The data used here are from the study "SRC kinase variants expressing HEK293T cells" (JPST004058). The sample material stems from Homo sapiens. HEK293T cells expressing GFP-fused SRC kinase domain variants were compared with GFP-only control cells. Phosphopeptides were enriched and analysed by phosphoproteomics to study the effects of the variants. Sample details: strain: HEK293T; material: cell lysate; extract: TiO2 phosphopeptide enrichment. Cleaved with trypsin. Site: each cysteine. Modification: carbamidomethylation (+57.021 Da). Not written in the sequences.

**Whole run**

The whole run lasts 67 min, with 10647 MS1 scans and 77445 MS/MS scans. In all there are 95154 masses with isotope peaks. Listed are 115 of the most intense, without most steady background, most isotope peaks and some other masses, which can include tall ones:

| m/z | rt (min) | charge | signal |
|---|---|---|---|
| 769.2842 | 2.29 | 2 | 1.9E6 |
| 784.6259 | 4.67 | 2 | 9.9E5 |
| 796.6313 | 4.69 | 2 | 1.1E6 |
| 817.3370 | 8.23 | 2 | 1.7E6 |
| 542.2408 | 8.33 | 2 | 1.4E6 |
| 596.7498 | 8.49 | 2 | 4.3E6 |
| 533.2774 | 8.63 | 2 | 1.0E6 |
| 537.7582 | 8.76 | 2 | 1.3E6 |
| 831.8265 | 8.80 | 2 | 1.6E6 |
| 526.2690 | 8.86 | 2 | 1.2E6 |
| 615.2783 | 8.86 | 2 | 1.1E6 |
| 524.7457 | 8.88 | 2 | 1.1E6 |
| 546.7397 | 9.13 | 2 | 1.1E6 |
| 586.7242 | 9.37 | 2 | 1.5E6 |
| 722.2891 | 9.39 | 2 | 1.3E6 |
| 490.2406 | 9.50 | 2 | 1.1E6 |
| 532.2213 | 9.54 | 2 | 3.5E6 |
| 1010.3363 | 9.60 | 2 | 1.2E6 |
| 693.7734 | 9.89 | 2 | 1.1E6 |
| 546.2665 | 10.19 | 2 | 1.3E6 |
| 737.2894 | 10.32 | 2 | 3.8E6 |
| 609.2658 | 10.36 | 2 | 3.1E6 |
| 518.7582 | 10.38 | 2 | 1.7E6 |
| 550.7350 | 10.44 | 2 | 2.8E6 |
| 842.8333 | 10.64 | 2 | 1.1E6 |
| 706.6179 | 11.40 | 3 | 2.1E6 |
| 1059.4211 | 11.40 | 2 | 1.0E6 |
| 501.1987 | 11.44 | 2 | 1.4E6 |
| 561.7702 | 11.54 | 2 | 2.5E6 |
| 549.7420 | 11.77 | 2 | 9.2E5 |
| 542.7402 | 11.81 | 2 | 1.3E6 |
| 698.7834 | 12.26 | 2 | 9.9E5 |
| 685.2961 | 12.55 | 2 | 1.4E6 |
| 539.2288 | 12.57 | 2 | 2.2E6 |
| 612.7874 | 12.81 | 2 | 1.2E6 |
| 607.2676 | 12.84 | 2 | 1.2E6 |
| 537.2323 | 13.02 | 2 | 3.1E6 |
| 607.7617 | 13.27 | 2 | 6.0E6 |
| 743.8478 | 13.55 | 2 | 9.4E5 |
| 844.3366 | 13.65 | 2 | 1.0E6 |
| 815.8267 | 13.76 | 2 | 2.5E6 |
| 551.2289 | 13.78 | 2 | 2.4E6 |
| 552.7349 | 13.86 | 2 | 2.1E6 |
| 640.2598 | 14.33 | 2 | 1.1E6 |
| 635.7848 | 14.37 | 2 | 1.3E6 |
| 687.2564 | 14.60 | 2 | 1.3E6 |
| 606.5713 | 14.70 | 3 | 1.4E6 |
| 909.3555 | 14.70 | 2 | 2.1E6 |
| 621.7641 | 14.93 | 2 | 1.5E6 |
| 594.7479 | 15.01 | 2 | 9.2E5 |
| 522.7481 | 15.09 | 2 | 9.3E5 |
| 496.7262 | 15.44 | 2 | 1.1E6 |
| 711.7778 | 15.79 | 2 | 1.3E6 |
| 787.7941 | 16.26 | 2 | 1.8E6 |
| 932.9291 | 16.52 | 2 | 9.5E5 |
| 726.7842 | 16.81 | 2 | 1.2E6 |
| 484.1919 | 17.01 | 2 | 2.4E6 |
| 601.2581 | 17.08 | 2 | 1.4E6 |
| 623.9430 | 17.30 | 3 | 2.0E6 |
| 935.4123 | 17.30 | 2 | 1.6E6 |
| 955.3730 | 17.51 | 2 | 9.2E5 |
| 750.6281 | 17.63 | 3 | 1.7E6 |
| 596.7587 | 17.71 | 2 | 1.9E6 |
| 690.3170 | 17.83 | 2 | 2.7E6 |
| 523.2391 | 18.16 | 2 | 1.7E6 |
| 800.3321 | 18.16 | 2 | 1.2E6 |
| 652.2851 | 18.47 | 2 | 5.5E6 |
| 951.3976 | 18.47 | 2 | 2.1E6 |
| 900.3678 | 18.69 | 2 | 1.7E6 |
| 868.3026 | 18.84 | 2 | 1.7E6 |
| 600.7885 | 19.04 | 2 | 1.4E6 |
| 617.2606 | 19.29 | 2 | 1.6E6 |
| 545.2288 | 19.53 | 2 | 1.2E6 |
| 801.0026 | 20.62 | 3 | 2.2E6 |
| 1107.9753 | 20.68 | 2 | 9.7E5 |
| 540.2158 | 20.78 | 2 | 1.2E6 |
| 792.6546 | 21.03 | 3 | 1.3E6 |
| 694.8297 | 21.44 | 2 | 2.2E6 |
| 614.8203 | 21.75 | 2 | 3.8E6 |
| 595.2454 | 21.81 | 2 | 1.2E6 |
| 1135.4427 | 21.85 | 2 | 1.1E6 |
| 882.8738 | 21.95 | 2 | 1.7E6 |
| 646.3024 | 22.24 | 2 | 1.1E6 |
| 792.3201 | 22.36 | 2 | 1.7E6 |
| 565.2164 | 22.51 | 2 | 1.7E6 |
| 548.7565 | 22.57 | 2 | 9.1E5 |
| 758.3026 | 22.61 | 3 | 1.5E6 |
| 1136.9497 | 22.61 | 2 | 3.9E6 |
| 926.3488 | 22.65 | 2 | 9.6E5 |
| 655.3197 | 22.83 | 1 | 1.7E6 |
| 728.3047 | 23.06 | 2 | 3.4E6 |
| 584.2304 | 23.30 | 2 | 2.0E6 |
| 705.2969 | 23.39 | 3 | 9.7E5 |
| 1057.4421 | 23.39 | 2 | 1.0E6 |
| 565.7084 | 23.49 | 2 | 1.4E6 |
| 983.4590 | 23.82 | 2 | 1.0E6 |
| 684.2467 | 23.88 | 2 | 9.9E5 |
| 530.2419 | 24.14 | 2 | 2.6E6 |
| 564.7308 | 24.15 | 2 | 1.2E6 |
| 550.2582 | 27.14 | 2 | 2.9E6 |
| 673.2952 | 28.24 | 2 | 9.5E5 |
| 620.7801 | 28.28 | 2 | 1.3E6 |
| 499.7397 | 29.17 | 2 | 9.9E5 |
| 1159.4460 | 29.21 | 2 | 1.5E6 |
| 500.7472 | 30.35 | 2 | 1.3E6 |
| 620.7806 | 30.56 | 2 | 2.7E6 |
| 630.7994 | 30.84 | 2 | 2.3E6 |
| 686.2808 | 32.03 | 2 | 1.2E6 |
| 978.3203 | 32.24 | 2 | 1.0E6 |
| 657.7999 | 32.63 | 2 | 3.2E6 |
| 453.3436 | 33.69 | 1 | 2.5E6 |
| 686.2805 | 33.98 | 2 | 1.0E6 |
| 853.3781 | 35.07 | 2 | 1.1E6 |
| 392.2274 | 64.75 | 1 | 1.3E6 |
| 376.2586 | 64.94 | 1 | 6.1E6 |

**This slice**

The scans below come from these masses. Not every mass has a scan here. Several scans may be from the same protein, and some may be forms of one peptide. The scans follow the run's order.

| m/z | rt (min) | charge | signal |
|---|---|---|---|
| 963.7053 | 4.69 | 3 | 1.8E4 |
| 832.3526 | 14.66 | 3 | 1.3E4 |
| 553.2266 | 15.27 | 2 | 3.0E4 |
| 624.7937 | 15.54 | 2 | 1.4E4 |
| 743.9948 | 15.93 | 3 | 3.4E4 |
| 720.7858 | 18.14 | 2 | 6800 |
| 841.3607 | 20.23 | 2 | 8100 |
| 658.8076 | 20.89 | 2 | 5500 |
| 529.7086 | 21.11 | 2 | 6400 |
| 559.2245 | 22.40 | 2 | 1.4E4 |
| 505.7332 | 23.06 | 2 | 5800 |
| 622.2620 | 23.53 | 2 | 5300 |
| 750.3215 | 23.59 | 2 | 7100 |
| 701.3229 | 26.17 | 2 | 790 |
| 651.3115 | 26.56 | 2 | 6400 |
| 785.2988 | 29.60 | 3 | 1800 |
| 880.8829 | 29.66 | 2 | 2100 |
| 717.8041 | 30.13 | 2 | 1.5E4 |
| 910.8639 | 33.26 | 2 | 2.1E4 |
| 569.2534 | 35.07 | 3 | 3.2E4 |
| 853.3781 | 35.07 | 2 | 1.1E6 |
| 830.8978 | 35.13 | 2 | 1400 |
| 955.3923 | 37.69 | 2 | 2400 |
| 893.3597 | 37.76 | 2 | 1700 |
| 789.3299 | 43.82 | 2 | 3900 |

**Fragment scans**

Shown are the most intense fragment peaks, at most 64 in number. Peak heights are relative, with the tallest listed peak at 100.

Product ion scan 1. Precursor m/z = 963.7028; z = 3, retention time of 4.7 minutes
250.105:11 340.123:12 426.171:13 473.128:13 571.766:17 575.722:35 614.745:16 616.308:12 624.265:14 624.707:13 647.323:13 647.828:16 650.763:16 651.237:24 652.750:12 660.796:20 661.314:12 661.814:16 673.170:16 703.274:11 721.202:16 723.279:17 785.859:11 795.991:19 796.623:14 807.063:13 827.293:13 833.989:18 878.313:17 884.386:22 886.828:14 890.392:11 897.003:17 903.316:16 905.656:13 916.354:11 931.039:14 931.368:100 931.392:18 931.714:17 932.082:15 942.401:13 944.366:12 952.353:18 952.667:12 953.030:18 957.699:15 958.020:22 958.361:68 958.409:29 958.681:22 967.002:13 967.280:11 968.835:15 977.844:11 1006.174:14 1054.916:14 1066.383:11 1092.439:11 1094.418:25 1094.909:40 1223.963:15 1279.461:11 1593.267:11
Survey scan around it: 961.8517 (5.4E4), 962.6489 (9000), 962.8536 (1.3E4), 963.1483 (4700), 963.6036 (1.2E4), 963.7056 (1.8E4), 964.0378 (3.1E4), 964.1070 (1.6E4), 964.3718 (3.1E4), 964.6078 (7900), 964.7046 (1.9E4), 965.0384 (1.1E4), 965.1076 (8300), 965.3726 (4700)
Fragment annotation: y22++ 1094.418; b12 944.366; b6-H2O 426.171; parent-H3PO4+++ 931.039; parent-H2O+++ 957.699; parent-NH3+++ 958.020; parent-NH3+++ M+1 958.361
Candidates, best first:
1) GSGGGQGSNGQGSSSHSSGGNQCS[Phospho]GEGQGSR | 25%
2) GSGGGQGSNGQGSSSHSSGGNQCSGEGQGS[Phospho]R | 20%
Localization is not certain.
Source protein: Insulin receptor substrate 4 (IRS4, O14654), if the peptide is right

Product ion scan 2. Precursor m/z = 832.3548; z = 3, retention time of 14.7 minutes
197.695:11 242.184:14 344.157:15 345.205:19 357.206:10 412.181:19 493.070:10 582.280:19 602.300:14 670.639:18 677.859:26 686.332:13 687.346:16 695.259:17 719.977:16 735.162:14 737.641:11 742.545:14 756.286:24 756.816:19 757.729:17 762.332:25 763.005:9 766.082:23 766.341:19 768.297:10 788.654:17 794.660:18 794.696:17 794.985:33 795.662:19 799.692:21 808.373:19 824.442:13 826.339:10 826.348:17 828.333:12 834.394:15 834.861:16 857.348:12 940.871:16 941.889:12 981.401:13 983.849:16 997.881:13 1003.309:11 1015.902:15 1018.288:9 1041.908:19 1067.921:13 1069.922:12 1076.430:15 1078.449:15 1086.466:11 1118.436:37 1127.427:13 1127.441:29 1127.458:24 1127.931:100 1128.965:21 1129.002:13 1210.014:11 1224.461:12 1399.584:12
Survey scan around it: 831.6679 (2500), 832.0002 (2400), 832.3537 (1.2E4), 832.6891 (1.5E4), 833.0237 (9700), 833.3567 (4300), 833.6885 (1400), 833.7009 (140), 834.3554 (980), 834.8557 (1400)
Fragment annotation: y3 345.205; y6 686.332; y10 1127.458; y17++ 940.871; y18++ 997.881; y20++ 1069.922; y21++ 1127.427; b2 242.184; b3 357.206; y21-H3PO4++ 1078.449; y21-H2O++ 1118.436; parent-H3PO4+++ 799.692; parent-H2O+++ 826.348
Candidates, best first:
1) IKN[Deamidated]GSNPET[Phospho]TTSGGCHSPEDTPK | 55%
Source protein: Golgin subfamily A member 2 (GOLGA2, Q08379), if the peptide is right

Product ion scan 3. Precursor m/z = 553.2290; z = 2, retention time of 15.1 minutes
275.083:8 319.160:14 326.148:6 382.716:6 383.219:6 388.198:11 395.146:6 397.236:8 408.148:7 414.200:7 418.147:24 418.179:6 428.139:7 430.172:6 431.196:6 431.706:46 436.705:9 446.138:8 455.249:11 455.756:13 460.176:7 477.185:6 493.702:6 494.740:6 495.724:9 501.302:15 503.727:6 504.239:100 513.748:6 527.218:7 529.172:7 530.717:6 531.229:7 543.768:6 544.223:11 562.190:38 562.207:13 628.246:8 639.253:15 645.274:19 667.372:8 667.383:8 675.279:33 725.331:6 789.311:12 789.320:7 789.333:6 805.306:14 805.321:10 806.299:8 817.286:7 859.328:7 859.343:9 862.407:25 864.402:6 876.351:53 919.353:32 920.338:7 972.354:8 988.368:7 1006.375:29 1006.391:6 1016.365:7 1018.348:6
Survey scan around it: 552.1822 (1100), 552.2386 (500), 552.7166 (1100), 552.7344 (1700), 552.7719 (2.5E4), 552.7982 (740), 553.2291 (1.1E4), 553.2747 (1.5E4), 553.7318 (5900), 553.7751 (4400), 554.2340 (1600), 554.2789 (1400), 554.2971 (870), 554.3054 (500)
Fragment annotation: y2 418.147; y3 531.229; y4 645.274; y5 805.306; y6 919.353; y6++ 460.176; y7 1006.375; y4-NH3 628.246; y7-H2O 988.368; parent-H3PO4++ 504.239; parent-H2O++ 544.223
Candidates, best first:
1) VSNCNLY[Phospho]R | 99%
Source protein: Endoribonuclease Dicer (DICER1, Q9UPY3)

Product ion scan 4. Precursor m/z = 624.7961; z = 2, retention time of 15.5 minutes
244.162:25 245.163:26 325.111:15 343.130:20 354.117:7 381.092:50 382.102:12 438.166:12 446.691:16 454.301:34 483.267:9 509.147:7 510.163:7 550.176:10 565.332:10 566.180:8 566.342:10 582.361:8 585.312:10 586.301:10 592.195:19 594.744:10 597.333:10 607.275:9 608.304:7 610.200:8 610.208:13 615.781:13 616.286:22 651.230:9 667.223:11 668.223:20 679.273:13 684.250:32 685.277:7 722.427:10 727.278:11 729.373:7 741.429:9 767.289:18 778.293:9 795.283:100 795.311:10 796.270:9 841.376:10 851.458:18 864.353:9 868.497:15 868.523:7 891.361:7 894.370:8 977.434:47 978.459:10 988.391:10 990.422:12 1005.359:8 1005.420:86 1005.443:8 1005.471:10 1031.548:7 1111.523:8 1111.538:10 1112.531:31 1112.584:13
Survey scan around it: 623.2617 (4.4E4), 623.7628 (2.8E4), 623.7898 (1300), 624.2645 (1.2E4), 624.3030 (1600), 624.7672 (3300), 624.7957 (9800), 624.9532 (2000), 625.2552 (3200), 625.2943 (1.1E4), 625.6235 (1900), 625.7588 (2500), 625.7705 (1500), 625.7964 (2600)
Fragment annotation: y2 244.162; y4 454.301; y5 582.361; y8 868.497; y9 1111.523; b2 381.092; b3 509.147; b4 610.200; b5 667.223; b6 795.283; b8 1005.420; y5-NH3 565.332; y7-H2O 722.427; y8-NH3 851.458; b4-H2O 592.195; b5-H2O++ 325.111; b7-NH3++ 438.166; b8-NH3 988.391; a6 767.289; parent-H2O++ 615.781; parent-NH3++ 616.286
Candidates, best first:
1) HY[Phospho]QTGQPLPK | 99%
Source protein: Mitochondrial intermediate peptidase (MIPEP, Q99797)

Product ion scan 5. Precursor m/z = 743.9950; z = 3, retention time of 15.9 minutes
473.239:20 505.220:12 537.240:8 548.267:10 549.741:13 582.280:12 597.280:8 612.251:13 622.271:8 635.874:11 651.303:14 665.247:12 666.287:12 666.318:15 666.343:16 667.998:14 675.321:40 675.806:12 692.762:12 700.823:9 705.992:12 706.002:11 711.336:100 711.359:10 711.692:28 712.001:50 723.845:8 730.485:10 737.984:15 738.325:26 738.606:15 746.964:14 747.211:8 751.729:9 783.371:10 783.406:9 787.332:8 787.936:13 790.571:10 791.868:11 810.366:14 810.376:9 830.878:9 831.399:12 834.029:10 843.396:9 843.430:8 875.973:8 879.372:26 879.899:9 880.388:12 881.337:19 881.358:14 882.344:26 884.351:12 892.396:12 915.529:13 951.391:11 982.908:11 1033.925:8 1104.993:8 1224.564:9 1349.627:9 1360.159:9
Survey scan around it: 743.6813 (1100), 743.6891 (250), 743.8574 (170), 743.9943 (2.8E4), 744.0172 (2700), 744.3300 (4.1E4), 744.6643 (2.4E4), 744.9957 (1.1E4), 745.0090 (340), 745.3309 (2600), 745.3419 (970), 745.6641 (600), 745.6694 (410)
Fragment annotation: y9 881.337; y10++ 505.220; y12++ 622.271; y16++ 787.332; y18++ 879.372; b5 473.239; b9 843.396; b14 1349.627; b14++ 675.321; b15++ 723.845; y9-H3PO4 783.371; b14-H2O++ 666.318; b22-NH3++ 1033.925; parent-H3PO4+++ 711.336; parent-H2O+++ 737.984; parent-NH3+++ 738.325
Candidates, best first:
1) DAASKPSGEGSFSKPGDGGS[Phospho]PSK | 60%
2) DAASKPSGEGSFSKPGDGGSPS[Phospho]K | 20%
Localization is not certain.
Source protein: Insulin receptor substrate 4 (IRS4, O14654), if the peptide is right

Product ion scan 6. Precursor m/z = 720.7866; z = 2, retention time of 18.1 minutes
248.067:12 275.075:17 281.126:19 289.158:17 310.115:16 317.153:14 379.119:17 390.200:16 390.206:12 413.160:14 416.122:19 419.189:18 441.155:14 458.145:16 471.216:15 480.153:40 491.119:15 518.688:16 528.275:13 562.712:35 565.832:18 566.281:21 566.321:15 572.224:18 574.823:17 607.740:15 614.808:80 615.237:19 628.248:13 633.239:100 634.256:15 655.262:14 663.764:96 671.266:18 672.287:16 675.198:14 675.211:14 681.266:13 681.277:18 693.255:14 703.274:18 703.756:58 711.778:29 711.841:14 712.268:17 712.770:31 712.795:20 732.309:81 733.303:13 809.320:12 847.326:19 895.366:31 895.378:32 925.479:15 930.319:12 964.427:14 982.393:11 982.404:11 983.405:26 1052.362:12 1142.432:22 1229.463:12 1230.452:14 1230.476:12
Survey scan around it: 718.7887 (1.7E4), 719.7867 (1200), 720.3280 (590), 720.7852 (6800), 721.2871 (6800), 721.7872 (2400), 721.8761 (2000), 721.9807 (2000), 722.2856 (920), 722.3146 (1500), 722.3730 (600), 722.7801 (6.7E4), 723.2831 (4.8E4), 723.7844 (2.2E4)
Fragment annotation: y2 289.158; y3 390.206; y4 633.239; y5 732.309; y6 895.366; y7 982.404; y8 1142.432; y9 1229.463; y9++ 615.237; y10++ 663.764; y8-H2O++ 562.712; b3-H2O 281.126; b4-H2O 441.155; parent-H2O++ 711.778; parent-NH3++ 712.268; y9 M+1 1230.476
Candidates, best first:
1) NPSCSYVY[Phospho]TNR | 99%
Source protein: HMG domain-containing protein 3 (HMGXB3, Q12766)

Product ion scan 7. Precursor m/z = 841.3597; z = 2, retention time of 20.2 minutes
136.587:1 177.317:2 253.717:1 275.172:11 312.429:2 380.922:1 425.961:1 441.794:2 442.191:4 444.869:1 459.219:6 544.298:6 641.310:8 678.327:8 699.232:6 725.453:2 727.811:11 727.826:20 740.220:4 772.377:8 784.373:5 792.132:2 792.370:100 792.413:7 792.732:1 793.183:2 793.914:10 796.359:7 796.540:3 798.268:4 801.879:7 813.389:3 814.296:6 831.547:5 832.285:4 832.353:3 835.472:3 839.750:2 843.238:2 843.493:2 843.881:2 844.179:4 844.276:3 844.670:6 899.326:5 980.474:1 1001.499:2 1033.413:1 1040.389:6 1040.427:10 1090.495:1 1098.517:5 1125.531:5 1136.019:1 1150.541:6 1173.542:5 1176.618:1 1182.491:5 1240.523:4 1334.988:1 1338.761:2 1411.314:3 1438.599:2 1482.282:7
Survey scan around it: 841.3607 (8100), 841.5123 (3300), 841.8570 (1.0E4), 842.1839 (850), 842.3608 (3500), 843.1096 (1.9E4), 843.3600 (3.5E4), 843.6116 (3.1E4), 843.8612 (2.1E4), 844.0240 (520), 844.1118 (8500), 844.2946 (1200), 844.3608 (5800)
Fragment annotation: y2 275.172; y6 814.296; y8 1040.389; b10 1125.531; b11 1240.523; y4-H3PO4 459.219; y9-H3PO4 1098.517; y12-H3PO4++ 678.327; parent-H3PO4++ 792.370; parent-H2O++ 832.353
Candidates, best first:
1) [Acetyl]-ADSGLREPQEDS[Phospho]QK | 99%
Source protein: Torsin-1A-interacting protein 2 (TOR1AIP2, Q8NFQ8)

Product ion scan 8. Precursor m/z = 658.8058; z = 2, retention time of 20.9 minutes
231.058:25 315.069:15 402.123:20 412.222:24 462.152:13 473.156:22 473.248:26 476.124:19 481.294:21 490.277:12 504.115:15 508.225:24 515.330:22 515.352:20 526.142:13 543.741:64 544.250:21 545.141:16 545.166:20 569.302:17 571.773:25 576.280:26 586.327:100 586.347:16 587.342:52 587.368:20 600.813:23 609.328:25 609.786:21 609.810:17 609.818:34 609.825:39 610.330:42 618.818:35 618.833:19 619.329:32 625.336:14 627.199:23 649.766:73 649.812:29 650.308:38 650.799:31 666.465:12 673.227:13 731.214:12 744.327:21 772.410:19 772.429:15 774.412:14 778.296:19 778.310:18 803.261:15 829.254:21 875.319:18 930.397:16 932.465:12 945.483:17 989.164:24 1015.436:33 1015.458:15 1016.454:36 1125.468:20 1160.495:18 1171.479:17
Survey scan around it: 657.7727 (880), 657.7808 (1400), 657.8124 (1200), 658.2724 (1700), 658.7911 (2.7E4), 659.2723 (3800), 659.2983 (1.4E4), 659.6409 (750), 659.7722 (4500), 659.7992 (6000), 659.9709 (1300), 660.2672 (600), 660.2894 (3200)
Fragment annotation: y4 515.330; y9 1160.495; b5 673.227; b9-NH3 1125.468; parent-H3PO4++ 609.818
Candidates, best first:
1) RGDTY[Phospho]ELQVR | 85%
2) RGDT[Phospho]YELQVR | 5%
Localization is not certain.
Source protein: Dolichyl-diphosphooligosaccharide--protein glycosyltransferase subunit MAGT1 (MAGT1, Q9H0U3)

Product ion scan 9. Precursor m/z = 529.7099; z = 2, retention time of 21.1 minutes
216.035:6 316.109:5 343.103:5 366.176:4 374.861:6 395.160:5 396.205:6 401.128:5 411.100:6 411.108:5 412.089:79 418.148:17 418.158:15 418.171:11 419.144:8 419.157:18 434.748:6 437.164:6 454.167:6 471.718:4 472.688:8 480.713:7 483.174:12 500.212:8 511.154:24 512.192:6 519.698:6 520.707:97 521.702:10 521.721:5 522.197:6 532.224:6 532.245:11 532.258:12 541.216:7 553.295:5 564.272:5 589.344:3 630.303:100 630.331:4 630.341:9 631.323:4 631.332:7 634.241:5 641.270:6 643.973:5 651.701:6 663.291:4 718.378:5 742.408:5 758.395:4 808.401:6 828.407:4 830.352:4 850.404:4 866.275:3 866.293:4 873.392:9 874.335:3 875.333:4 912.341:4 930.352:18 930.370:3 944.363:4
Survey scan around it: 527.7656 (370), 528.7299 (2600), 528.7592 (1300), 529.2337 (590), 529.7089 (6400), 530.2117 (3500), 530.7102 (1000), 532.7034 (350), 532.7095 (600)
Fragment annotation: y2 418.148; y4 630.303; y5++ 437.164; y6 930.352; b5 641.270; b3-H2O 411.108; b3-NH3 412.089; b4-NH3 511.154; b6-H2O 866.293; a3 401.128; parent-H2O++ 520.707; int. Y[Phospho]V 343.103
Candidates, best first:
1) QGY[Phospho]VIY[Phospho]R | 95%
Source protein: Large ribosomal subunit protein eL15 (RPL15, P61313)

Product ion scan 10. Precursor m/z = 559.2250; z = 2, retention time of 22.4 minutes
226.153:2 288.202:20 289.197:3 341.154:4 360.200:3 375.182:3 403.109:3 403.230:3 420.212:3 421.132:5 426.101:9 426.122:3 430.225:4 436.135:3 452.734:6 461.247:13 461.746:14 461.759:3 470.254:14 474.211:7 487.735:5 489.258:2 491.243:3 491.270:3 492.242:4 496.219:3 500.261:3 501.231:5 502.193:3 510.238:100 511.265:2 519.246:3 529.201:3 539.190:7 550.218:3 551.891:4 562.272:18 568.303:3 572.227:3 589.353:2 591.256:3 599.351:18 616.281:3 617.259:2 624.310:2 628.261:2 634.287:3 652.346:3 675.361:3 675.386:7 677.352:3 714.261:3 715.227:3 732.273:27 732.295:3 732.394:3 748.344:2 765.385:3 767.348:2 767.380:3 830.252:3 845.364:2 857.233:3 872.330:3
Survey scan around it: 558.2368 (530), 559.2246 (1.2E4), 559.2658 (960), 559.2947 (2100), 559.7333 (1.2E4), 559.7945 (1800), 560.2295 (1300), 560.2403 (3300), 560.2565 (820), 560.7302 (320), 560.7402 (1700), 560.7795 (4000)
Fragment annotation: none made
Candidates, best first: not identified

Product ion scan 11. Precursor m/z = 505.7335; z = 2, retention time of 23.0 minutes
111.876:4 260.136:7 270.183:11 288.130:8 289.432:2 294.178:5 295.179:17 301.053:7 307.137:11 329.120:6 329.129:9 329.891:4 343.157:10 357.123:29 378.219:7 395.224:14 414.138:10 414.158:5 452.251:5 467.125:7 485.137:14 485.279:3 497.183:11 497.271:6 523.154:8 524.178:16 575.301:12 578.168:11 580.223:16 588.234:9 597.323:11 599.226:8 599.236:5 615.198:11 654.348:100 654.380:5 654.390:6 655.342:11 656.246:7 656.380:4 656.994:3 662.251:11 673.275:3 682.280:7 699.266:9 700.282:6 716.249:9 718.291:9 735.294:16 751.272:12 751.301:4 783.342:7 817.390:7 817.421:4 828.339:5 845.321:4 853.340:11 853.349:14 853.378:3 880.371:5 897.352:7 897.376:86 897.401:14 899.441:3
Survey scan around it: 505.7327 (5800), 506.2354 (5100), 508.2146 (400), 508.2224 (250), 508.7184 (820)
Fragment annotation: y2 294.178; y3 395.224; y5 597.323; y6 654.348; y7 897.376; b2 357.123; b3 414.138; b4-H2O 497.183; b6-H2O 699.266; a2 329.129
Candidates, best first:
1) LY[Phospho]GTTTFK | 99%
Source protein: Exocyst complex component 6B (EXOC6B, Q9Y2D4)

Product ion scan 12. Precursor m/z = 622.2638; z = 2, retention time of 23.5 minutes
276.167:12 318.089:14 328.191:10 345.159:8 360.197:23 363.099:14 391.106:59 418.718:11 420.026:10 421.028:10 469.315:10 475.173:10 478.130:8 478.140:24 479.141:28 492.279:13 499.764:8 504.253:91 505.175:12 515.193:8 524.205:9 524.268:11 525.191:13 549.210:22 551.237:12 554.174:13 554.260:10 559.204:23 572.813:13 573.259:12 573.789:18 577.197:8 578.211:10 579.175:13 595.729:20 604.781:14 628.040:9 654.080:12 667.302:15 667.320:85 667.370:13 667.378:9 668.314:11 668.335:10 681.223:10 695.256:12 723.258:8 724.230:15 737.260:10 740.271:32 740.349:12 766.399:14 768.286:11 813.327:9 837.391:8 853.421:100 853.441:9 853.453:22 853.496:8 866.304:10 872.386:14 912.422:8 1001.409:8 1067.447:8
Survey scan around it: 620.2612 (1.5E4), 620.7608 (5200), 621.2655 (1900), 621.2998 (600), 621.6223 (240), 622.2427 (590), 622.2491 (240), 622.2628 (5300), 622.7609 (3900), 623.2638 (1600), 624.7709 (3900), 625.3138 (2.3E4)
Fragment annotation: y3 360.197; y5 504.253; y6 667.320; y7 766.399; y8 853.421; b2 391.106; b3 478.140; b4 577.197; b5 740.271; b4-H2O 559.204; b7-H2O 866.304; a4 549.210
Candidates, best first:
1) FY[Phospho]SVYGSGQR | 99%
Source protein: Small ribosomal subunit protein mS23 (MRPS23, Q9Y3D9)

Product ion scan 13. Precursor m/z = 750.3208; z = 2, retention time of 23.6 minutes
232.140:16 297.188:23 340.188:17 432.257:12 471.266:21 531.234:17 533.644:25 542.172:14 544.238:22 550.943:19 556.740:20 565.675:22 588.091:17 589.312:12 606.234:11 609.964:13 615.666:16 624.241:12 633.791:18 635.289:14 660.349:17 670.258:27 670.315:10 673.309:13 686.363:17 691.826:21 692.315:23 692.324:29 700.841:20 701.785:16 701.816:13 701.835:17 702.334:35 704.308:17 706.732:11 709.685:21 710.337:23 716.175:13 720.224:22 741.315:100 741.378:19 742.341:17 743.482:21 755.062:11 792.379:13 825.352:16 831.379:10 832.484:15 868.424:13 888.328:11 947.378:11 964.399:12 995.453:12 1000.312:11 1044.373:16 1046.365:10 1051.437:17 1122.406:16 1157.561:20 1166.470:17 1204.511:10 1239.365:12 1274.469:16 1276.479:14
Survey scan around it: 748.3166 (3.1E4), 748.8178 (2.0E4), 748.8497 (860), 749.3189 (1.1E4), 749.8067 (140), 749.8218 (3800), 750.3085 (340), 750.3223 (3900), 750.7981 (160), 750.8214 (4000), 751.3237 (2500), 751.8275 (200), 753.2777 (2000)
Fragment annotation: y2 232.140; y4 432.257; y7 831.379; y10 1274.469; b3 297.188; parent-H2O++ 741.315
Candidates, best first:
1) KPAEY[Phospho]GY[Phospho]VSLGR | 90%
Source protein: CCAAT/enhancer-binding protein beta (CEBPB, P17676)

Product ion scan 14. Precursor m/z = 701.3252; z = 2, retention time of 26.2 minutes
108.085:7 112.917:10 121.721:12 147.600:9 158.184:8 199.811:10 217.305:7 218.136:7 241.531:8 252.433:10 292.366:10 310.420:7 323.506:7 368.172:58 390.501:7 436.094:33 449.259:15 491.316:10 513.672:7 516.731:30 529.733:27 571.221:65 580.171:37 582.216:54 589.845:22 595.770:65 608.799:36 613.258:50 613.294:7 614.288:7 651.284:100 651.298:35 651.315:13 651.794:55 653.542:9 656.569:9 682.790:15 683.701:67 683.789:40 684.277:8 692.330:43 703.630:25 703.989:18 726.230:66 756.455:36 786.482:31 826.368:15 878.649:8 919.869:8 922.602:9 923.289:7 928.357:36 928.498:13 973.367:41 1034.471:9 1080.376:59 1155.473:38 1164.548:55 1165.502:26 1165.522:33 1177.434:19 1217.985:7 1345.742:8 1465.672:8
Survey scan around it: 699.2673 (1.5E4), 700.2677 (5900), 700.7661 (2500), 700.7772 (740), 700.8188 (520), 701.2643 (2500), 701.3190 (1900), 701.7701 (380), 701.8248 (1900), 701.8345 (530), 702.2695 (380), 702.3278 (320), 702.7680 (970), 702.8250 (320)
Fragment annotation: y8 1034.471; y9 1165.522; y10++ 651.794; b3 368.172; parent-H2O++ 692.330
Candidates, best first:
1) VHMPM[Oxidation]DCINIR | 30%
Source protein: Pleckstrin homology domain-containing family B member 2 (PLEKHB2, Q96CS7), if the peptide is right

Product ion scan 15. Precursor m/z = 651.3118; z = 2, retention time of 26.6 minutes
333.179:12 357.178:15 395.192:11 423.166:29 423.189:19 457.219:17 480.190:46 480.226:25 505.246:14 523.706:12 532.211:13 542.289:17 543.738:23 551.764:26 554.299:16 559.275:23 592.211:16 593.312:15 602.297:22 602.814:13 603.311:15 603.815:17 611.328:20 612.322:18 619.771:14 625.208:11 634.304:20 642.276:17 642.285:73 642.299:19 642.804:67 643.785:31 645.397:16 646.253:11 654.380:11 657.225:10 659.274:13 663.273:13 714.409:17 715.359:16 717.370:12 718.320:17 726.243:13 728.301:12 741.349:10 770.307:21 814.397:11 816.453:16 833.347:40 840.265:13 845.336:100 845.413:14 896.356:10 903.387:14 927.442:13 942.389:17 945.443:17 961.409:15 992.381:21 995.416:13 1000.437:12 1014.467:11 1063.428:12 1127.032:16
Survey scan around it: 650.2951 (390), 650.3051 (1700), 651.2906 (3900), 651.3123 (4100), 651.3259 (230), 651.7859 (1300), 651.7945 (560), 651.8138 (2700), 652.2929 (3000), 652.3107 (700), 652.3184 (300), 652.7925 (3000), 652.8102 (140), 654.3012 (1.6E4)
Fragment annotation: y7 645.397; y9 945.443; y11++ 559.275; b4 357.178; b6 657.225; b7 770.307; y9-H2O 927.442; b9-H2O 896.356; b10-H2O 995.416; parent-H2O++ 642.299; parent-NH3++ 642.804
Candidates, best first:
1) PSATGY[Phospho]LGSVAAK | 40%
Source protein: Protein Wiz (WIZ, O95785), if the peptide is right

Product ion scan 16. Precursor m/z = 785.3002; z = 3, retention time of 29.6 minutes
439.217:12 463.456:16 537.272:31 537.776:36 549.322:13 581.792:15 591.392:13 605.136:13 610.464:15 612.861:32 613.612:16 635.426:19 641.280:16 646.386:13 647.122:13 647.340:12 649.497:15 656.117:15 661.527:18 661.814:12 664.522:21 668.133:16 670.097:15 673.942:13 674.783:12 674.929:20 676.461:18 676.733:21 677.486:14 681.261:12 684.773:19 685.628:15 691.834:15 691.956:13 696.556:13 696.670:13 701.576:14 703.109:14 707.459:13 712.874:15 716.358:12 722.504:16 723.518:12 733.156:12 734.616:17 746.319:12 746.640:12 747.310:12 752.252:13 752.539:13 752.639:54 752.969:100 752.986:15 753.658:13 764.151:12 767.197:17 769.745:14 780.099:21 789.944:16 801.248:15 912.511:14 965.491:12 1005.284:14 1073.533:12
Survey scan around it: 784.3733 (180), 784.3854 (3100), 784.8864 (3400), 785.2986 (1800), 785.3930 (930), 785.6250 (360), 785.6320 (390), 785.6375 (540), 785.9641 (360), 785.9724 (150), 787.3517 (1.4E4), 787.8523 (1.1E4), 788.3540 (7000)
Fragment annotation: y7++ 439.217; y9 1073.533; y9++ 537.272; parent-H3PO4+++ 752.639; y9++ M+1 537.776; parent-H3PO4+++ M+1 752.969
Candidates, best first:
1) S[Phospho]DSES[Phospho]EEEDLPVGEEVCKR | 25%
2) S[Phospho]DS[Phospho]ESEEEDLPVGEEVCKR | 20%
3) SDS[Phospho]ES[Phospho]EEEDLPVGEEVCKR | 15%
Localization is not certain.
Source protein: Insulin receptor substrate 4 (IRS4, O14654), if the peptide is right

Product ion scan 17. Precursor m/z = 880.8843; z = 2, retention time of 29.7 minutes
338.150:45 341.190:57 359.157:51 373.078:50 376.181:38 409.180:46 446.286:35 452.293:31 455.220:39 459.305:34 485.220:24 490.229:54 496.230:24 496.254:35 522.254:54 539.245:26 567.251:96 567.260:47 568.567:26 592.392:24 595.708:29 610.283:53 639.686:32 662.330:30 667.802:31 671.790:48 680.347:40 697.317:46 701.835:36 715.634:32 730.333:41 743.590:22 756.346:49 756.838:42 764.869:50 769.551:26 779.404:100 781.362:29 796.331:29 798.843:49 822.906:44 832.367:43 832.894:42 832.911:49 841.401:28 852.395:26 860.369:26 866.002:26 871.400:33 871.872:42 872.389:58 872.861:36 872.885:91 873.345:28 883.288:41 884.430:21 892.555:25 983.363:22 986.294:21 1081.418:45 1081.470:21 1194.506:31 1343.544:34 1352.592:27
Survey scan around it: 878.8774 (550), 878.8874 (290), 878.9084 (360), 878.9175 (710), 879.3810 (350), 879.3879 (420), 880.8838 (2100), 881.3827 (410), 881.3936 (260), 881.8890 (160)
Fragment annotation: y3 376.181; y4 539.245; y5 610.283; y8 1081.418; y9 1194.506; y11 1352.592; b3 338.150; b4 409.180; b6 567.251; b7 680.347; b8 779.404; y3-NH3 359.157; b7-H2O 662.330; parent-H2O++ 871.872
Candidates, best first:
1) HAEASAIVEY[Phospho]AYNDK | 99%
Source protein: Pumilio homolog 3 (PUM3, Q15397)

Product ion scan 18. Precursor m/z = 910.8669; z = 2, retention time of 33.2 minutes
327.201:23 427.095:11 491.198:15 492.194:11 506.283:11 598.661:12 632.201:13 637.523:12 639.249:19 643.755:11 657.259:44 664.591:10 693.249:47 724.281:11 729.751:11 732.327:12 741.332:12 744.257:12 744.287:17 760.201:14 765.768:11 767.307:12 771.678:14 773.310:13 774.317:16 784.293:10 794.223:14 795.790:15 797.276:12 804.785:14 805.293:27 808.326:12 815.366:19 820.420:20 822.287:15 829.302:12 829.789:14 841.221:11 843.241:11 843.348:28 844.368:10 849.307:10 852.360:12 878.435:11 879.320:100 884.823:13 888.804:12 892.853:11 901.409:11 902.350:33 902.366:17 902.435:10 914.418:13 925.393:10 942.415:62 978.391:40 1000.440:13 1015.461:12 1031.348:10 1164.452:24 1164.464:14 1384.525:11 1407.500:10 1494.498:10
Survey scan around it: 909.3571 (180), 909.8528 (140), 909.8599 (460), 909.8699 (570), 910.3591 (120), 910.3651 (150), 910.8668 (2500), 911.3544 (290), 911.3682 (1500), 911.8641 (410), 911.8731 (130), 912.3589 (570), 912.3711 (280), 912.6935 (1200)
Fragment annotation: y3 491.198; y5 693.249; y6 822.287; y7 879.320; y8 978.391; y9 1164.464; y10 1407.500; y11 1494.498; y12++ 804.785; b3 327.201; b5 657.259; b6 843.348; b7 942.415; y12-H2O++ 795.790; b5-H2O 639.249; b7-NH3 925.393; a7 914.418; parent-NH3++ 902.350; y12++ M+1 805.293
Candidates, best first:
1) VLNSY[Phospho]WVGEDSTY[Phospho]K | 99%
Source protein: Large ribosomal subunit protein eL15 (RPL15, P61313)

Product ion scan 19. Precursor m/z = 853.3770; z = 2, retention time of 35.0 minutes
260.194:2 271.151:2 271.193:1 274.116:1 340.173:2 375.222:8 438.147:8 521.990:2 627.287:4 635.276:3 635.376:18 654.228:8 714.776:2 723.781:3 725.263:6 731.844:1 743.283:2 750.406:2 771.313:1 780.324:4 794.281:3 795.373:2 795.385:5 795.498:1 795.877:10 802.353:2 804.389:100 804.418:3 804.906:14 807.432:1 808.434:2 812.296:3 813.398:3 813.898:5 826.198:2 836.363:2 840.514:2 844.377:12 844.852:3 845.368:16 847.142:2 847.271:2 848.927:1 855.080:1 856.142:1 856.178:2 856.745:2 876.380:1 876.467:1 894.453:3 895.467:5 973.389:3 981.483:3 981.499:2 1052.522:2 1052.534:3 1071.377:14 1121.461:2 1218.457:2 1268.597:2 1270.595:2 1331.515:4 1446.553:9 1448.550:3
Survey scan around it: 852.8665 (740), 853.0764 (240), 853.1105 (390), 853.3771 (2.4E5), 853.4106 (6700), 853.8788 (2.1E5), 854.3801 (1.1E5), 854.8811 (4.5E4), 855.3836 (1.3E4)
Fragment annotation: y2 260.194; y3 375.222; y5 635.376; y6 750.406; y7 807.432; y8 894.453; y9 981.483; y10 1052.522; y12 1268.597; b2 271.151; b3 438.147; b5 654.228; b6 725.263; b7 812.296; b10 1071.377; b11 1218.457; b12 1331.515; b13 1446.553; b13++ 723.781; b14++ 780.324; b3-H3PO4 340.173; b6-H3PO4 627.287; b7-H2O 794.281; b10-H3PO4 973.389; b13-H2O++ 714.776; b14-H2O++ 771.313; parent-H3PO4++ 804.389; parent-H2O++ 844.377; parent-NH3++ 844.852
Candidates, best first:
1) RNS[Phospho]SEASSGDFLDLK | 98%
Source protein: Jupiter microtubule associated homolog 1 (JPT1, Q9UK76)

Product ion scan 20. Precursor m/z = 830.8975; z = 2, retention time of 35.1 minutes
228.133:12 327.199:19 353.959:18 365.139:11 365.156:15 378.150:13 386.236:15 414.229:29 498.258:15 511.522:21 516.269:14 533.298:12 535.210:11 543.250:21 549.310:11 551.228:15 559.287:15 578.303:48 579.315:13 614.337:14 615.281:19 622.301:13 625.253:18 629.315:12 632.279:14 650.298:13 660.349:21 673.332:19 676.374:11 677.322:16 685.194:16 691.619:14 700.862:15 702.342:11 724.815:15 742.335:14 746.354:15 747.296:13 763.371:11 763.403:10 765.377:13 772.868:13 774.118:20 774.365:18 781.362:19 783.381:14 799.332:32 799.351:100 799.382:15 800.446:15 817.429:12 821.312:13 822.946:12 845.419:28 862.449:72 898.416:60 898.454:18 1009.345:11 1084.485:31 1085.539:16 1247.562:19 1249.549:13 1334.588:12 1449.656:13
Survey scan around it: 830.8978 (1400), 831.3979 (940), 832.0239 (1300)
Against scan 18, this peptide measures about 159.94 Da lighter. Shared peaks include scan 18's b3. Shifted by that mass, divided by the ion's charge: scan 18's y10 to 1247.562, y11 to 1334.588, y12++ to 724.815.
Fragment annotation: y4 498.258; y6 742.335; y7 799.351; y8 898.416; y9 1084.485; y10 1247.562; y11 1334.588; y12++ 724.815; y13++ 781.362; b3 327.199; b4 414.229; b6 763.371; b7 862.449; y10-H2O++ 615.281; b5-H2O 559.287; b6-NH3 746.354; b7-NH3 845.419; int. LN 228.133; int. NSYW 551.228
Candidates, best first:
1) VLNSYWVGEDSTYK | 99%
Source protein: Large ribosomal subunit protein eL15 (RPL15, P61313)

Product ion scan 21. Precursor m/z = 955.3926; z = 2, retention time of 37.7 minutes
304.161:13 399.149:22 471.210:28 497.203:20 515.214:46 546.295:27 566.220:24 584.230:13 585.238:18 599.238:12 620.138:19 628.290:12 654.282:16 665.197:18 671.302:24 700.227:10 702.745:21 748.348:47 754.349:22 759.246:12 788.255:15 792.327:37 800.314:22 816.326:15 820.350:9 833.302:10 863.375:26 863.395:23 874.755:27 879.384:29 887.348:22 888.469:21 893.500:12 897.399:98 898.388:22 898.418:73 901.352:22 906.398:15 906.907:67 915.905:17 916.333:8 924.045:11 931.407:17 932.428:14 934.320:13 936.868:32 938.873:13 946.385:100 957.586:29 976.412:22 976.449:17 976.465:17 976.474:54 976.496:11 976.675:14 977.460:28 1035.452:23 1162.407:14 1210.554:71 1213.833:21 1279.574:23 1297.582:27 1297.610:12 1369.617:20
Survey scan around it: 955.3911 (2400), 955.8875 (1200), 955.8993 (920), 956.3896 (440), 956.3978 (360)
Fragment annotation: y2 304.161; y4 546.295; y6 748.348; y7 863.375; y8 976.465; y10 1210.554; y11 1297.582; b7 700.227; b9 934.320; y11-H2O 1279.574; b6-H3PO4 515.214; parent-H3PO4++ 906.398; parent-H2O++ 946.385
Candidates, best first:
1) TDASS[Phospho]ASSFLDSDELER | 45%
2) TDAS[Phospho]SASSFLDSDELER | 25%
3) TDASSAS[Phospho]SFLDSDELER | 10%
4) T[Phospho]DASSASSFLDSDELER | 5%
Localization is not certain.
Source protein: RNA-binding protein 39 (RBM39, Q14498)

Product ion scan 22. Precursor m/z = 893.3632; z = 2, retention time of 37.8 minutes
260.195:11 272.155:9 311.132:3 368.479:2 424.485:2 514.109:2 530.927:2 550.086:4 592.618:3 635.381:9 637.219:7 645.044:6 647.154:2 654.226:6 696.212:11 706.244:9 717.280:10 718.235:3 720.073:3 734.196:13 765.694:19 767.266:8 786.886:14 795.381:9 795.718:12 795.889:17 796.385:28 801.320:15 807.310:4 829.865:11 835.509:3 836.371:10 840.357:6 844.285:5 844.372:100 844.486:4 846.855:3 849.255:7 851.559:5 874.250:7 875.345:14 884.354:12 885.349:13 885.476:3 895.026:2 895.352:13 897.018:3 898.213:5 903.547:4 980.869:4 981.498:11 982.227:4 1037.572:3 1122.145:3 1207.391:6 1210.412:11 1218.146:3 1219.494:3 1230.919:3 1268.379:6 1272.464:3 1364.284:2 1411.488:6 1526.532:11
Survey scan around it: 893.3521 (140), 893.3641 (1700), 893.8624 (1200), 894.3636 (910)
Compared with scan 19, this peptide measures about 79.97 Da heavier. Recurring here: scan 19's y2, y5 and y9. Moved by the same mass: that scan's b5 to 734.196, b12 to 1411.488, b13 to 1526.532.
Fragment annotation: y2 260.195; y5 635.381; y9 981.498; b5 734.196; b12 1411.488; b12++ 706.244; b13 1526.532; b7-H2O 874.250; parent-H3PO4++ 844.372; parent-H2O++ 884.354
Candidates, best first:
1) RNS[Phospho]S[Phospho]EASSGDFLDLK | 80%
Source protein: Jupiter microtubule associated homolog 1 (JPT1, Q9UK76), if the peptide is right

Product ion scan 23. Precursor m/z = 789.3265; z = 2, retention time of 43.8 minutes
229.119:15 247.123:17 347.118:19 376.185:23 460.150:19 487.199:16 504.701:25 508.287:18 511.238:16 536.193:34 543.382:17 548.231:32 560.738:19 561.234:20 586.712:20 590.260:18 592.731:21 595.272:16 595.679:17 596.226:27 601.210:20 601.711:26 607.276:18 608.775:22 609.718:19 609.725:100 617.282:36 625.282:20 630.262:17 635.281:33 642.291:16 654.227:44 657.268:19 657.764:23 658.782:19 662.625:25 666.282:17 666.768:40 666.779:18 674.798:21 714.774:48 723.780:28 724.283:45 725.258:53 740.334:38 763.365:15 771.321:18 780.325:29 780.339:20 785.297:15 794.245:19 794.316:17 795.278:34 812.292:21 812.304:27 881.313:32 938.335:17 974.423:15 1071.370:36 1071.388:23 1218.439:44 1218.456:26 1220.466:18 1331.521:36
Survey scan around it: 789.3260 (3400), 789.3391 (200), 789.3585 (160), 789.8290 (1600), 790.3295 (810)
Against scan 19, the neutral mass is about 128.10 Da lighter. The peaks in common include scan 19's b5, b6, b7, b10, b11, b12 and b13++.
Fragment annotation: y11 1220.466; b5 654.227; b6 725.258; b7 812.292; b10 1071.370; b10++ 536.193; b11 1218.439; b11++ 609.725; b12 1331.521; b13++ 723.780; y2-H2O 229.119; b8-H2O 881.313; b9-H2O 938.335; b10-H3PO4++ 487.199; b11-H3PO4++ 560.738; b11-NH3++ 601.210; b12-H3PO4++ 617.282; b12-H2O++ 657.268; b13-H3PO4++ 674.798; b13-H2O++ 714.774; parent-H3PO4++ 740.334; parent-H2O++ 780.325; int. SSGD 347.118; int. DFL 376.185; b11-NH3++ M+1 601.711; b12-H2O++ M+1 657.764; b13++ M+1 724.283
Candidates, best first:
1) RNSS[Phospho]EASSGDFLDL | 55%
2) RNS[Phospho]SEASSGDFLDL | 45%
Localization is not certain.
Source protein: Jupiter microtubule associated homolog 1 (JPT1, Q9UK76)

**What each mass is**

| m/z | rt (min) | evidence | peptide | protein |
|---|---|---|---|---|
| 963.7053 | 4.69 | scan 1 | GSGGGQGSNGQGSSSHSSGGNQCS[Phospho]GEGQGSR (only a guess) | IRS4, if the peptide is right |
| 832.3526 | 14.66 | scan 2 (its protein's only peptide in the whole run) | IKN[Deamidated]GSNPET[Phospho]TTSGGCHSPEDTPK (uncertain) | GOLGA2, if the peptide is right (rests on one peptide) |
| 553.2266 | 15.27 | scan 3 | VSNCNLY[Phospho]R | DICER1 |
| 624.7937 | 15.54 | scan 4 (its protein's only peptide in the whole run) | HY[Phospho]QTGQPLPK | MIPEP (rests on one peptide) |
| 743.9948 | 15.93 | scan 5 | DAASKPSGEGSFSKPGDGGS[Phospho]PSK (uncertain) | IRS4, if the peptide is right |
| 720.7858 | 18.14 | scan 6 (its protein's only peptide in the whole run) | NPSCSYVY[Phospho]TNR | HMGXB3 (rests on one peptide) |
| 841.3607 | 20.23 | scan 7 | [Acetyl]-ADSGLREPQEDS[Phospho]QK | TOR1AIP2 |
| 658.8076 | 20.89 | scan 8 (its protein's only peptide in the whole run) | RGDTY[Phospho]ELQVR (site uncertain) | MAGT1 (rests on one peptide) |
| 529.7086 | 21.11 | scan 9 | QGY[Phospho]VIY[Phospho]R | RPL15 |
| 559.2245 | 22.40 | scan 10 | no label | - |
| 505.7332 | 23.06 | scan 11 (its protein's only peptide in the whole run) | LY[Phospho]GTTTFK | EXOC6B (rests on one peptide) |
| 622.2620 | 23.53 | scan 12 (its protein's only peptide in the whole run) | FY[Phospho]SVYGSGQR | MRPS23 (rests on one peptide) |
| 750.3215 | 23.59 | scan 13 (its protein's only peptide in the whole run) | KPAEY[Phospho]GY[Phospho]VSLGR | CEBPB (rests on one peptide) |
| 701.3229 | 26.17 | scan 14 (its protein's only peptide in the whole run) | VHMPM[Oxidation]DCINIR (only a guess) | PLEKHB2, if the peptide is right (rests on one peptide) |
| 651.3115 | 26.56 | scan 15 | PSATGY[Phospho]LGSVAAK (only a guess) | WIZ, if the peptide is right |
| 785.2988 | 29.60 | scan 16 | S[Phospho]DSES[Phospho]EEEDLPVGEEVCKR (only a guess) | IRS4, if the peptide is right |
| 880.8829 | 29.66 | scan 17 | HAEASAIVEY[Phospho]AYNDK | PUM3 |
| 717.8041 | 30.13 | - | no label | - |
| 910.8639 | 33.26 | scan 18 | VLNSY[Phospho]WVGEDSTY[Phospho]K | RPL15 |
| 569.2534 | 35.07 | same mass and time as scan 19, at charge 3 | RNS[Phospho]SEASSGDFLDLK | JPT1 |
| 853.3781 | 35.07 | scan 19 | RNS[Phospho]SEASSGDFLDLK | JPT1 |
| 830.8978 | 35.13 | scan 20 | VLNSYWVGEDSTYK | RPL15 |
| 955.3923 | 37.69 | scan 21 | TDASS[Phospho]ASSFLDSDELER (site uncertain) | RBM39 |
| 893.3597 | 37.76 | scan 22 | RNS[Phospho]S[Phospho]EASSGDFLDLK (uncertain) | JPT1, if the peptide is right |
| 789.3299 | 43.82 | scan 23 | RNSS[Phospho]EASSGDFLDL (site uncertain) | JPT1 |

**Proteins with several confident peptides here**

- Scans 9, 18 and 20: 2 peptides of Large ribosomal subunit protein eL15 (RPL15, P61313). These scans cover residues 57-63 and 115-128 of its 204 residues.
- Scans 19 and 23: 2 peptides of Jupiter microtubule associated homolog 1 (JPT1, Q9UK76). These scans cover residues 85-99 of its 154 residues. Scan 22 may belong here too.